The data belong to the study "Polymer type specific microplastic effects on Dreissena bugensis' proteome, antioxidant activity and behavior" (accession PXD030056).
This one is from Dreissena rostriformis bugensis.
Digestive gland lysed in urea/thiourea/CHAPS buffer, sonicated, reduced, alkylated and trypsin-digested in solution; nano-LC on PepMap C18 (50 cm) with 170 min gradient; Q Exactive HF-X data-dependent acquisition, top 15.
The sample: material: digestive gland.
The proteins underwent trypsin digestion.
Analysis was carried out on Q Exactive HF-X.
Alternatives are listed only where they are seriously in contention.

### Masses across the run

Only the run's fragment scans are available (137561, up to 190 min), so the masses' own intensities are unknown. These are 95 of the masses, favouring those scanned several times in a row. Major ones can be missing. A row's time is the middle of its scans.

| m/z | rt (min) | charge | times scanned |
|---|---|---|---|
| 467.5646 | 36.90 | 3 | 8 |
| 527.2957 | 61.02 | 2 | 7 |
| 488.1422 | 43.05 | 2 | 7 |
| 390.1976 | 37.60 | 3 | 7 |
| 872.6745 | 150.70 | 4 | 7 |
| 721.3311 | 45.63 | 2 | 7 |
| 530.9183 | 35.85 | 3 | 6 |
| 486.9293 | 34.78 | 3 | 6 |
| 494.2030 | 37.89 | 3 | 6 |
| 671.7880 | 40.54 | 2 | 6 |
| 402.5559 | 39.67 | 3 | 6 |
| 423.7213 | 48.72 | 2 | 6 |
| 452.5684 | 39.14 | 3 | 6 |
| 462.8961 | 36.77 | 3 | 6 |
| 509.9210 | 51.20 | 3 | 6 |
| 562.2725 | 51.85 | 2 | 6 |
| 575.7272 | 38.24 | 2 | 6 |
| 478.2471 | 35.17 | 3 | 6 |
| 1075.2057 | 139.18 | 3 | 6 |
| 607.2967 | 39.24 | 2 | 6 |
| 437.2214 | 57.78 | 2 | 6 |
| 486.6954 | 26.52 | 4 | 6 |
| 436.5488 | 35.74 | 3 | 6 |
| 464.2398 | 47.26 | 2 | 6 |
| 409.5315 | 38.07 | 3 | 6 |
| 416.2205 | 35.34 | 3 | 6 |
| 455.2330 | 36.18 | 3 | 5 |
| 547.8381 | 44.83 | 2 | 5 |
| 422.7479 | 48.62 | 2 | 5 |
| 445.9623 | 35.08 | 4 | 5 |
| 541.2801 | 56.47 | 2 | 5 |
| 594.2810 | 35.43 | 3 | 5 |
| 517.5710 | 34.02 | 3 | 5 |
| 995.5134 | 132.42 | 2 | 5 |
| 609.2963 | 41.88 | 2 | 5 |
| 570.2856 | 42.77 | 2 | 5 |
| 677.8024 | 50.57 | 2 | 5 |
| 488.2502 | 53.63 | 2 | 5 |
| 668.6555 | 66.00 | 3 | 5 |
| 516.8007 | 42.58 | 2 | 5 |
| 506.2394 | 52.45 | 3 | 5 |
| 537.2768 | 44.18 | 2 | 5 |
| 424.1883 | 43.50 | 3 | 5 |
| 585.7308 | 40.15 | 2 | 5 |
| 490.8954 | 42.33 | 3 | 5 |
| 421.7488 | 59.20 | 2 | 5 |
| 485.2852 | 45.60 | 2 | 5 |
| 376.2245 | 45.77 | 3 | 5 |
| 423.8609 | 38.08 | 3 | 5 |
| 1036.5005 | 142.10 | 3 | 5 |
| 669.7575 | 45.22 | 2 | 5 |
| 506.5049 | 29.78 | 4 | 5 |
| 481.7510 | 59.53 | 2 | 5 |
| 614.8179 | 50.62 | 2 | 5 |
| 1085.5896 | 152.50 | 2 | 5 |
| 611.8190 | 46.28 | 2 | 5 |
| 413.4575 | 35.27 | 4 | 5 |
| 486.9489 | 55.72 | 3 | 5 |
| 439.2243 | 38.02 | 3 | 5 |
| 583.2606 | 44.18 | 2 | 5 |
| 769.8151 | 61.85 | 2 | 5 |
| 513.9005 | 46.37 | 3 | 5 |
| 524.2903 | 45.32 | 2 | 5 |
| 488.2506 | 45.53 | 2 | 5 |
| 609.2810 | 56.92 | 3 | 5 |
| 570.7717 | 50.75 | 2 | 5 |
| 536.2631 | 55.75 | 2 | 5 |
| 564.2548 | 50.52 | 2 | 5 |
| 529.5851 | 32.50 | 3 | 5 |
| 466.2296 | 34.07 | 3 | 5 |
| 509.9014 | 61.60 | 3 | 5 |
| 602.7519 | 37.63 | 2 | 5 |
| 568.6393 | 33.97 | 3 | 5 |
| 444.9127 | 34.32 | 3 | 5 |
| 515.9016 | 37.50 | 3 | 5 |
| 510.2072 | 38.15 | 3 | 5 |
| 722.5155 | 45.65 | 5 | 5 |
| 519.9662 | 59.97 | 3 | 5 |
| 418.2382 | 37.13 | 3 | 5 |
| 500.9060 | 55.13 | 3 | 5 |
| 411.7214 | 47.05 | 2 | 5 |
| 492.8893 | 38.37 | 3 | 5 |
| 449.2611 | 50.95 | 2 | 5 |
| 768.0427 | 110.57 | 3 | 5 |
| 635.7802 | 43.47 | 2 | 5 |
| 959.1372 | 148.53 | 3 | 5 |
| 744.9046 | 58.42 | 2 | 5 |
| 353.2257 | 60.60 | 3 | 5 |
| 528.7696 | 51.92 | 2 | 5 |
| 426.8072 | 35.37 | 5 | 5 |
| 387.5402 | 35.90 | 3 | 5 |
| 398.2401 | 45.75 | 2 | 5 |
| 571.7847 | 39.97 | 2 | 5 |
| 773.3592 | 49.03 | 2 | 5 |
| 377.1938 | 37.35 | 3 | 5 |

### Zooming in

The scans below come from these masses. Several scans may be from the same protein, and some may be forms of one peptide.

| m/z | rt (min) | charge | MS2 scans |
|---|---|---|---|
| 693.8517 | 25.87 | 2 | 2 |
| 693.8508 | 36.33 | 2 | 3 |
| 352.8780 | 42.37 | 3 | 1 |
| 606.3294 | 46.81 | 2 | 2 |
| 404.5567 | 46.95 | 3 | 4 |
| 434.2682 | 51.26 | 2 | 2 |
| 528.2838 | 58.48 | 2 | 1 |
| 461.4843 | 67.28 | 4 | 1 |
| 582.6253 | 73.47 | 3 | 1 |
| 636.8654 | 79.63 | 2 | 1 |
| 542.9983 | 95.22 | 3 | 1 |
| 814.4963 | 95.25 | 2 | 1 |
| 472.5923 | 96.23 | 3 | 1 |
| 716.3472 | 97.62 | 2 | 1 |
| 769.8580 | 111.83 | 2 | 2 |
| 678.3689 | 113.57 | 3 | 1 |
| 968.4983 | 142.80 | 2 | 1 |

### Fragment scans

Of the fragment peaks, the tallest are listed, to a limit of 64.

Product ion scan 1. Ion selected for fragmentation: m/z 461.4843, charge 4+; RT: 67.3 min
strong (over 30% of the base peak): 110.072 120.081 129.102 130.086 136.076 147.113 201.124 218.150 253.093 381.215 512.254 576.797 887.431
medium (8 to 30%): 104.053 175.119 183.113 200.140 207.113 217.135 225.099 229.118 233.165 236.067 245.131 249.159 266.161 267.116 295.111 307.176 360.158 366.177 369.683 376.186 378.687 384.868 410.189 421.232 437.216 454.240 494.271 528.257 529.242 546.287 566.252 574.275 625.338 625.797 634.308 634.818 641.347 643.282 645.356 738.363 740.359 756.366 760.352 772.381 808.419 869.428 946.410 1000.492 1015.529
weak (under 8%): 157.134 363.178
Annotated peaks: no assignments
Hits: unassigned

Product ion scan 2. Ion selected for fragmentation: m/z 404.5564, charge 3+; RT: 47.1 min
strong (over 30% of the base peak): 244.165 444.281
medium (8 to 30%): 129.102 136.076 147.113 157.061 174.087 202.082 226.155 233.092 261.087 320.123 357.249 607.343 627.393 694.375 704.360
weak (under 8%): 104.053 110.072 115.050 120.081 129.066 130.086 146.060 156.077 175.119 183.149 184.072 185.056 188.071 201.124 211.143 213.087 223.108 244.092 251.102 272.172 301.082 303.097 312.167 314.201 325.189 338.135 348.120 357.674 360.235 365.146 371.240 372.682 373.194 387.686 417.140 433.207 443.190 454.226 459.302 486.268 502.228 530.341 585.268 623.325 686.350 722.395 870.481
Annotated peaks:
104.053: imm(M)
175.119: y1
314.201: y6(2+)
360.235: y3
459.302: y4
530.341: y5
585.268: b5
627.393: y6
870.481: y8
Hits:
1) MPINEPAVGKR (fairly confident, 90%)

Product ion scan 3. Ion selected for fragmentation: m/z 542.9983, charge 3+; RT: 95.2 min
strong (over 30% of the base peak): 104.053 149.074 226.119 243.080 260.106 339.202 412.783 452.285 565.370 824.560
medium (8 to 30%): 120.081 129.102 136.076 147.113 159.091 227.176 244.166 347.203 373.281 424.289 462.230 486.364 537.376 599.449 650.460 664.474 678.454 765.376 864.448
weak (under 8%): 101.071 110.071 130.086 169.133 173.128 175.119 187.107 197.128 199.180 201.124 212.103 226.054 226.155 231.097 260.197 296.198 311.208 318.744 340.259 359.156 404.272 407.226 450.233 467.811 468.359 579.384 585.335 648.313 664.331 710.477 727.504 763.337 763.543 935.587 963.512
Annotated peaks:
101.071: imm(Q)
129.102: y1-H2O
130.086: y1-NH3
136.076: imm(Y)
147.113: y1
169.133: b3-H2O(2+)
199.180: a2
226.155: y2-H2O
227.176: b2
244.166: y2
407.226: y3
468.359: b4
664.331: y5
664.474: b6
763.543: b7
765.376: y6
864.448: y7
963.512: y8
Hits:
1) ILKLPVVVTEQYPK (fairly confident, 90%)

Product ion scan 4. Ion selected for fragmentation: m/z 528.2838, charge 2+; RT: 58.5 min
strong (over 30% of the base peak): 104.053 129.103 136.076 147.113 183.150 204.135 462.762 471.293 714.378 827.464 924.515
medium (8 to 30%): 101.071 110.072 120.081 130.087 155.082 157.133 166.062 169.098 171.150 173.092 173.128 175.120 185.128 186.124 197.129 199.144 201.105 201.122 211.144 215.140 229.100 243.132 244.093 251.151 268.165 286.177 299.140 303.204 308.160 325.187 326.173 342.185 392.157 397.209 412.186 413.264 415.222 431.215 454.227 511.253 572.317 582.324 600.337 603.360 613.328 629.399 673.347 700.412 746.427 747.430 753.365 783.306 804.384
Relative to scan 2, this peptide measures about 156.09 Da lighter. Shifted by that mass: that scan's y3 to 204.135 (y2 here), y4 to 303.204 (y3 here), y6 to 471.293 (y5 here), y8 to 714.378 (y7 here).
Annotated peaks:
104.053: imm(M)
129.103: y1-H2O
130.087: y1-NH3
147.113: y1
169.098: internal PA
183.150: internal PI-CO
186.124: y2-H2O
201.105: a2
204.135: y2
211.144: internal PI
229.100: b2
244.093: internal NE
268.165: internal PAV
286.177: y3-NH3
303.204: y3
325.187: internal PIN
342.185: b3
397.209: internal EPAV
412.186: internal NEPA
454.227: internal PINE
462.762: y9(2+)
471.293: y5
582.324: y6-H2O
600.337: y6
714.378: y7
753.365: b7
827.464: y8
924.515: y9
Hits:
1) MPINEPAVGK (confident, 99%)

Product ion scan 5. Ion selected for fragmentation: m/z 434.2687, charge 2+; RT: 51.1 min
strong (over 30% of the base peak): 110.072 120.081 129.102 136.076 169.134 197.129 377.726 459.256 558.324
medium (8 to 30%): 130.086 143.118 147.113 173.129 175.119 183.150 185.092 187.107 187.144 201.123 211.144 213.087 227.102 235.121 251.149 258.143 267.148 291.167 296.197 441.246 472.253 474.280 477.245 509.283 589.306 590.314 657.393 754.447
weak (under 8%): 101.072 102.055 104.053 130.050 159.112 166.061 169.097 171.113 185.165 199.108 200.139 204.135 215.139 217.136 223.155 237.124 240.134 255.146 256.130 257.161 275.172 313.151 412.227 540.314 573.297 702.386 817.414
Annotated peaks:
129.102: y1-H2O
130.086: y1-NH3
147.113: y1
183.150: a2
187.107: y2-NH3
204.135: y2
211.144: b2
256.130: internal PAS
291.167: y3
296.197: internal PVV
313.151: internal PASG
377.726: y8(2+)
441.246: y5-H2O
459.256: y5
540.314: y6-H2O
558.324: y6
657.393: y7
754.447: y8
Hits:
1) IPVVPASGK (confident, 99%)

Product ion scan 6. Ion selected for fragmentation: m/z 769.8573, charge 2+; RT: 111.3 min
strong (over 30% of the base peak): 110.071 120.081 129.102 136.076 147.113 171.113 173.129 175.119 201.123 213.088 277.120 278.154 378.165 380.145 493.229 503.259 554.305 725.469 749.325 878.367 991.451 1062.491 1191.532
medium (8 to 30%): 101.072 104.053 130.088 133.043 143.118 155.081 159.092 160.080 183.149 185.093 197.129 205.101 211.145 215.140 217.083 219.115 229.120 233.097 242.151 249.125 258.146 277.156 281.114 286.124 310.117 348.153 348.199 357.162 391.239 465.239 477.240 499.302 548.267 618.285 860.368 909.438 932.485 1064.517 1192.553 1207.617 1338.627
Annotated peaks:
101.072: imm(Q)
104.053: imm(M)
120.081: imm(F)
173.129: a2
175.119: y1
201.123: b2
348.153: internal FEA
477.240: b4
503.259: y4
548.267: b5
618.285: y5
749.325: y6
878.367: y7
991.451: y8
1062.491: y9
1191.532: y10
Hits:
1) SLFEAIEMDQAER (confident, 99%)

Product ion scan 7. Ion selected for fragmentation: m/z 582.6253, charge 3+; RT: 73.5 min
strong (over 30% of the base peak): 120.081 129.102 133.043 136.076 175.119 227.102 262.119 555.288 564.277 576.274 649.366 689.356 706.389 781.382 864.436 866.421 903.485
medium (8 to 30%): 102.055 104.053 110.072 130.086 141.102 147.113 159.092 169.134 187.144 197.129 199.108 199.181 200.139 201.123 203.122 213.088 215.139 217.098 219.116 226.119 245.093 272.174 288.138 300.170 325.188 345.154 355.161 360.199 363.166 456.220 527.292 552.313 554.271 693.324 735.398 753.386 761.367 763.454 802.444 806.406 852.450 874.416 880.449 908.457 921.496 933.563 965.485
Annotated peaks:
102.055: imm(E)
133.043: imm(C(cam))
136.076: imm(Y)
175.119: y1
325.188: y5(2+)
456.220: b4
527.292: a5
552.313: y4
555.288: b5
649.366: y5
706.389: y6
753.386: a7
781.382: b7
866.421: y7
880.449: b8
965.485: y8
Hits:
1) RPDSVPEVC(+57.02)GPTLYR (confident, 99%)

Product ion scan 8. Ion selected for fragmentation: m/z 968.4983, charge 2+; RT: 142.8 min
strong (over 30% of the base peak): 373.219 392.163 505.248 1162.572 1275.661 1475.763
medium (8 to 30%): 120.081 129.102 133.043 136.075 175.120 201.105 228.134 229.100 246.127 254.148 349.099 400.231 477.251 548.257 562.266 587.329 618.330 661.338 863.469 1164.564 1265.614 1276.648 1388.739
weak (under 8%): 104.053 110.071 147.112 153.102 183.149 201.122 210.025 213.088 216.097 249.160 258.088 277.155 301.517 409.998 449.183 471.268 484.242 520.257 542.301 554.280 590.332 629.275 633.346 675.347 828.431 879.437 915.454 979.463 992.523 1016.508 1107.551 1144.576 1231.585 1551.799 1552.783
Annotated peaks:
104.053: imm(M)
129.102: a2
136.075: imm(Y)
175.120: y1
254.148: b3
373.219: y3
392.163: internal PMY
505.248: internal PMYI
520.257: a5
548.257: b5
618.330: internal PMYII
633.346: a6
661.338: b6
863.469: y7
1144.576: y10-H2O
1162.572: y10
1275.661: y11
1388.739: y12
1551.799: y13
Hits:
1) GVPMYIIPSDVIYDPTR (confident, 99%)

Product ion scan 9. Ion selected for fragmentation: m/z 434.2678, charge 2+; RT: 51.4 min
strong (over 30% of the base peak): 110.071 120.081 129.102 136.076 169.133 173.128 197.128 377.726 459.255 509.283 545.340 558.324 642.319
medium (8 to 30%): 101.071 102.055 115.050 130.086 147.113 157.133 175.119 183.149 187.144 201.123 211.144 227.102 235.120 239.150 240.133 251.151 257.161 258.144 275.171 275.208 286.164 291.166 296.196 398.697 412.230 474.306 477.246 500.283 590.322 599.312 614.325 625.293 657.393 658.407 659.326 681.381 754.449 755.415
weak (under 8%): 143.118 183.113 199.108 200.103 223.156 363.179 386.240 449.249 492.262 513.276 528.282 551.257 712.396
Same precursor as scan 5 and at about the same time. The peaks in common include that scan's b2, y1, y3, y5, y6, y7, y8 and y8(2+).
Annotated peaks:
129.102: y1-H2O
130.086: y1-NH3
147.113: y1
183.149: a2
211.144: b2
291.166: y3
296.196: internal PVV
377.726: y8(2+)
459.255: y5
558.324: y6
657.393: y7
754.449: y8
Hits:
1) IPVVPASGK (confident, 99%)

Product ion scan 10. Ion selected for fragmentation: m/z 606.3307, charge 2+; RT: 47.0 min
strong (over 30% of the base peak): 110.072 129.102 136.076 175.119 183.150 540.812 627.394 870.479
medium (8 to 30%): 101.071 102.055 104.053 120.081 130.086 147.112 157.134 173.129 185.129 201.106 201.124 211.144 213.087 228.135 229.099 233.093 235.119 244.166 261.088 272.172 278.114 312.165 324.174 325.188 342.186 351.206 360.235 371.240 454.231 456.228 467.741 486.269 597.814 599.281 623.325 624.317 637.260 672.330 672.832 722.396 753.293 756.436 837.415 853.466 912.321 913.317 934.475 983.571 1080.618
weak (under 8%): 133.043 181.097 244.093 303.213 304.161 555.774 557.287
Same neutral mass as scan 2, at another charge and at about the same time. Shared peaks include that scan's y1, y3, y6 and y8.
Annotated peaks:
102.055: imm(E)
104.053: imm(M)
175.119: y1
201.106: a2
228.135: internal AVG
229.099: b2
303.213: y2
324.174: b3-H2O
325.188: internal PIN
342.186: b3
360.235: y3
454.231: internal PINE
456.228: b4
540.812: y10(2+)
597.814: prec-NH3(2+)
627.394: y6
756.436: y7
870.479: y8
983.571: y9
1080.618: y10
Hits:
1) MPINEPAVGKR (confident, 99%)

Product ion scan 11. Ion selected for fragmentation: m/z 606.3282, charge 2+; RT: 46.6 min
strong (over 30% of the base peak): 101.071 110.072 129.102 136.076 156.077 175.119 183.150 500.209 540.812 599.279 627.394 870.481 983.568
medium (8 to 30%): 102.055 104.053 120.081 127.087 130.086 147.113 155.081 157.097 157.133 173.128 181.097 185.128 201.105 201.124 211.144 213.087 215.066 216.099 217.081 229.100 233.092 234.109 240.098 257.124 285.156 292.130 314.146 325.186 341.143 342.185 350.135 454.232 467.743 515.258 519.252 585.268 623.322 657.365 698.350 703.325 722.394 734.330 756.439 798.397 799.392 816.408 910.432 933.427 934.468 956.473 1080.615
Same precursor as scan 10 and at about the same time. The peaks in common include that scan's b3, y1, y6, y7, y8, y9, y10 and y10(2+).
Annotated peaks:
102.055: imm(E)
104.053: imm(M)
175.119: y1
201.105: a2
229.100: b2
325.186: internal PIN
341.143: internal NEP
342.185: b3
454.232: internal PINE
540.812: y10(2+)
585.268: b5
627.394: y6
756.439: y7
870.481: y8
983.568: y9
1080.615: y10
Hits:
1) MPINEPAVGKR (fairly confident, 90%)

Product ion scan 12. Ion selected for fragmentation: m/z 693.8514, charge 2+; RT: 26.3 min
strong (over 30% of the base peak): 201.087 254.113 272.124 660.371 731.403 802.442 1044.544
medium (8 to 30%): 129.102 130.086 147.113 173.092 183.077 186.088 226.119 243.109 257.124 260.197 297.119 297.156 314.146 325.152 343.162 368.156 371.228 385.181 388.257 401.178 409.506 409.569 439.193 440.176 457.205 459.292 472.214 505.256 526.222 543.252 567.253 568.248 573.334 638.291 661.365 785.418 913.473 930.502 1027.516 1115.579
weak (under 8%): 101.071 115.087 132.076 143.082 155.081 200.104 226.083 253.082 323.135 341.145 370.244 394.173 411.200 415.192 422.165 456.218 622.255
Annotated peaks:
101.071: imm(Q)
115.087: internal AA-CO
129.102: y1-H2O
130.086: y1-NH3
143.082: internal AA
147.113: y1
173.092: a2
183.077: b2-H2O
186.088: internal AN
201.087: b2
243.109: internal NQ
254.113: b3-H2O
257.124: internal AAN
260.197: y2
272.124: b3
314.146: internal ANQ
325.152: b4-H2O
343.162: b4
370.244: y3-H2O
371.228: y3-NH3
385.181: internal AANQ
388.257: y3
415.192: internal NDGK
439.193: b5-H2O
440.176: b5-NH3
457.205: b5
567.253: b6-H2O
785.418: y7-NH3
802.442: y7
913.473: y8-NH3
930.502: y8
1027.516: y9-NH3
1044.544: y9
1115.579: y10
Hits:
1) EAAANQNDGKQLK (tentative, 55%)
2) EAAANNQDGKQLK (doubtful, 20%)

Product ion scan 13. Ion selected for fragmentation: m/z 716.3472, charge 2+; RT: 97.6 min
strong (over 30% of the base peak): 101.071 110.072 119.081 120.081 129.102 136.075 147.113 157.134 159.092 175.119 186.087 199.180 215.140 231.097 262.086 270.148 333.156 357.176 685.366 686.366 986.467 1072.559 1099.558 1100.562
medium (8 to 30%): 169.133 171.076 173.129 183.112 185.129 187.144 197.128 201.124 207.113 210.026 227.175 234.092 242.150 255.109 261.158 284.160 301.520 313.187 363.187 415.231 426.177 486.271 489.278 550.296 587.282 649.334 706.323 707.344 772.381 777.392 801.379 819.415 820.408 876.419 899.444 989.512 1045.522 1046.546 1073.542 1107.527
Annotated peaks:
101.071: imm(Q)
120.081: imm(F)
175.119: y1
333.156: b3
707.344: prec-H2O(2+)
899.444: y7
986.467: y8
1099.558: y9
1100.562: y9+i
Hits:
1) FGQLSQNSFFTR (fairly confident, 90%)

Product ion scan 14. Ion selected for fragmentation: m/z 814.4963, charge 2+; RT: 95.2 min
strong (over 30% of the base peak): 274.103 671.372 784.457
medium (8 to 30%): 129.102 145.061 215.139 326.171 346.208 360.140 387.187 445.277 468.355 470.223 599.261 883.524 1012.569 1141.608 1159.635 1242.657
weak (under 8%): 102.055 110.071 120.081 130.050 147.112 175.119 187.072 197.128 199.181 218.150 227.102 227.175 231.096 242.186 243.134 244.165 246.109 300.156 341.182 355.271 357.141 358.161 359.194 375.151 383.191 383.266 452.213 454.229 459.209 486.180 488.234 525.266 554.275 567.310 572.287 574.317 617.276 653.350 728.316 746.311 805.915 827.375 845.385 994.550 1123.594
Annotated peaks: no assignments
Hits: no reliable match

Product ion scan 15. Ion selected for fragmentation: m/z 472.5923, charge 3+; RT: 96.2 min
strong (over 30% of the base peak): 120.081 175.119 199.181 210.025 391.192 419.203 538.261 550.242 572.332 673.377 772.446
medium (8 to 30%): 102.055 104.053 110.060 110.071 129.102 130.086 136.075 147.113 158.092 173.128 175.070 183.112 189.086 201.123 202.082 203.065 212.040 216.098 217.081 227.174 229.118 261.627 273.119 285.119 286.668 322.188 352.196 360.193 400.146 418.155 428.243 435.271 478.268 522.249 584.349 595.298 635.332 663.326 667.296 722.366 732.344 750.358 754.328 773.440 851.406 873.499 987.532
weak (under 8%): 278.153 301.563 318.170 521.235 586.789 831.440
Annotated peaks: no assignments
Hits: no reliable match

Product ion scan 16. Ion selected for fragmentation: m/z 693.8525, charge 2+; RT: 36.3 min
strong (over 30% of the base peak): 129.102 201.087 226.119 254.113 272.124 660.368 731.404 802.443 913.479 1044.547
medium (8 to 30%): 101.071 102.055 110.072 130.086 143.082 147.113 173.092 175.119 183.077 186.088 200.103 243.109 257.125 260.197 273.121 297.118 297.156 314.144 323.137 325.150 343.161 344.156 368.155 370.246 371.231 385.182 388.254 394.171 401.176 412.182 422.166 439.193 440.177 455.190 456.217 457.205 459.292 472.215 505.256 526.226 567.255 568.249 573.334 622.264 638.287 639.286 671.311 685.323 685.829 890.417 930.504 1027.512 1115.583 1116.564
Annotated peaks:
101.071: imm(Q)
102.055: a1
129.102: y1-H2O
130.086: y1-NH3
147.113: y1
173.092: a2
183.077: b2-H2O
201.087: b2
254.113: b3-H2O
257.125: internal AAN
260.197: y2
272.124: b3
325.150: b4-H2O
343.161: b4
370.246: y3-H2O
371.231: y3-NH3
388.254: y3
439.193: b5-H2O
440.177: b5-NH3
457.205: b5
913.479: y8-NH3
930.504: y8
1027.512: y9-NH3
1044.547: y9
1115.583: y10
Hits:
1) EAAANNQDGKQLK (leaning, 75%)
2) EAAANQNDGKQLK (doubtful, 25%)

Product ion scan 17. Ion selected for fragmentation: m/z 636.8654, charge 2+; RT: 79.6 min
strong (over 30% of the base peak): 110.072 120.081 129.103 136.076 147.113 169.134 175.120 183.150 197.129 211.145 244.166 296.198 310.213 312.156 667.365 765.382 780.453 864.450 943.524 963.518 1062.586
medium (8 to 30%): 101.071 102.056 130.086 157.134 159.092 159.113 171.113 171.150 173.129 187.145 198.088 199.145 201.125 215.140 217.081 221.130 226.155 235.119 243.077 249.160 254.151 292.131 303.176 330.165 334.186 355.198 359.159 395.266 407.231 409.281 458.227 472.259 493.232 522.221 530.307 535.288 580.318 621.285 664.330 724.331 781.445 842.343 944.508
Compared with scan 3, the neutral mass is about 354.26 Da lighter. Recurring here: scan 3's y1, y2, y3, y5, y6, y7 and y8. Moved by the same mass: scan 3's b6 to 310.213 (b3 here), b7 to 409.281 (b4 here).
Annotated peaks:
101.071: imm(Q)
102.056: imm(E)
129.103: y1-H2O
130.086: y1-NH3
136.076: imm(Y)
147.113: y1
183.150: a2
211.145: b2
226.155: y2-H2O
244.166: y2
296.198: internal PVV
310.213: b3
312.156: internal VTE-H2O
330.165: internal VTE
359.159: internal TEQ
395.266: internal PVVV
407.231: y3
409.281: b4
458.227: internal VTEQ
522.221: internal TEQY
535.288: y4
580.318: y10(2+)
664.330: y5
765.382: y6
864.450: y7
963.518: y8
1062.586: y9
Hits:
1) LPVVVTEQYPK (confident, 99%)

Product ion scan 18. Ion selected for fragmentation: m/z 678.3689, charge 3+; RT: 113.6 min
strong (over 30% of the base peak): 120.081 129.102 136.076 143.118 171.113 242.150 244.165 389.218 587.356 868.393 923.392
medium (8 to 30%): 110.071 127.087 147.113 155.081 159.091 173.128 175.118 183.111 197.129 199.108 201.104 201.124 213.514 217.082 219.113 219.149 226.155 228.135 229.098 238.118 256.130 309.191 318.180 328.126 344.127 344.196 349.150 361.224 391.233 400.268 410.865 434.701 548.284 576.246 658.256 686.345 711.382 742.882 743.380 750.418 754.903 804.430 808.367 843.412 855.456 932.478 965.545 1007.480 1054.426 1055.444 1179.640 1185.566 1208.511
Annotated peaks:
120.081: imm(F)
129.102: y1-H2O
136.076: imm(Y)
143.118: a2
147.113: y1
171.113: b2
226.155: y2-H2O
228.135: b3
238.118: internal GPT-H2O
244.165: y2
256.130: internal GPT
344.196: internal PVF
389.218: internal KYP
391.233: y3
587.356: y5
711.382: y12(2+)
750.418: y6
754.903: y13(2+)
804.430: y14(2+)
965.545: y8
1179.640: y10
Hits:
1) GLGPTVSELDVSKYPVFPK (confident, 99%)

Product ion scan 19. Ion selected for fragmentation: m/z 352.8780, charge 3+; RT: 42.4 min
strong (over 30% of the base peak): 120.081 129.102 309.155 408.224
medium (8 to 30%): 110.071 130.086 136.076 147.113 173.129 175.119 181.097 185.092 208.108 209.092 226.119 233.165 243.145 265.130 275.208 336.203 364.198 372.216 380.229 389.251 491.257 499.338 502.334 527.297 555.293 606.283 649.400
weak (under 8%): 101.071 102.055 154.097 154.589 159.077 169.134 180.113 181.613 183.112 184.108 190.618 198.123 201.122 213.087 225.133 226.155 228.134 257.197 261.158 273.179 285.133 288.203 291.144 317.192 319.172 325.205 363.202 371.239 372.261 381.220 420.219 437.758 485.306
Annotated peaks:
120.081: imm(F)
175.119: y1
233.165: a2
243.145: b2-H2O
261.158: b2
288.203: y2
325.205: y5(2+)
371.239: y3-H2O
380.229: a3
389.251: y3
408.224: b3
485.306: y4-NH3
502.334: y4
527.297: a4
555.293: b4
649.400: y5
Hits:
1) FLFFITLR (confident, 99%)

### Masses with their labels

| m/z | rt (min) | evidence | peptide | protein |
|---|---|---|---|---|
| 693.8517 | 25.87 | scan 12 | EAAANQNDGKQLK (uncertain) | - |
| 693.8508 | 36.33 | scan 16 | EAAANNQDGKQLK (uncertain) | NACHT domain-containing protein (A0A9D4JKF9), if the peptide is right |
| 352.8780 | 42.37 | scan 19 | FLFFITLR | NACHT domain-containing protein (A0A9D4JKF9) |
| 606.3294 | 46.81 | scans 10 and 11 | MPINEPAVGKR | 4-hydroxyphenylpyruvate dioxygenase (A0A9D4LGE7) |
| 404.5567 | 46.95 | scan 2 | MPINEPAVGKR | 4-hydroxyphenylpyruvate dioxygenase (A0A9D4LGE7) |
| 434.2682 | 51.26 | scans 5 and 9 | IPVVPASGK | Fatty acid synthase (A0A9D4QTH6) |
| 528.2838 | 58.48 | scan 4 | MPINEPAVGK | 4-hydroxyphenylpyruvate dioxygenase (A0A9D4LGE7) |
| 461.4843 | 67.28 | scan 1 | not assigned | - |
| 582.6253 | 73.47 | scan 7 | RPDSVPEVC(+57.02)GPTLYR | Fatty acid synthase (A0A9D4QTH6) |
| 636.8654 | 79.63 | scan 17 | LPVVVTEQYPK | Isochorismatase-like domain-containing protein (A0A9D4MGT2) |
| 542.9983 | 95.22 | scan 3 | ILKLPVVVTEQYPK | Isochorismatase-like domain-containing protein (A0A9D4MGT2) |
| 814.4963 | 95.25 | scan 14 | not assigned | - |
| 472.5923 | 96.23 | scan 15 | not assigned | - |
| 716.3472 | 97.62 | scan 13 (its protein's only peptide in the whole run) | FGQLSQNSFFTR | Protein TBATA (A0A9D4LVN2) (rests on one peptide) |
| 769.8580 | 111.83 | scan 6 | SLFEAIEMDQAER | 4-hydroxyphenylpyruvate dioxygenase (A0A9D4LGE7) |
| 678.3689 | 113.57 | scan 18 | GLGPTVSELDVSKYPVFPK | Isochorismatase-like domain-containing protein (A0A9D4MGT2) |
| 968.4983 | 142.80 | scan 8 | GVPMYIIPSDVIYDPTR | Fatty acid synthase (A0A9D4QTH6) |

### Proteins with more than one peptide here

- Scans 2, 4, 6, 10 and 11: 3 peptides of 4-hydroxyphenylpyruvate dioxygenase (DPMN_100231, A0A9D4LGE7, Dreissena polymorpha). These scans cover residues 240-250 and 368-380 of its 383 residues.
- Scans 3, 17 and 18: 3 peptides of Isochorismatase-like domain-containing protein (DPMN_000926, A0A9D4MGT2, Dreissena polymorpha). These scans cover residues 48-80 of its 203 residues.
- Scans 5, 7, 8 and 9: 3 peptides of Fatty acid synthase (DPMN_116538, A0A9D4QTH6, Dreissena polymorpha). These scans cover residues 213-229, 382-396 and 496-504 of its 1037 residues.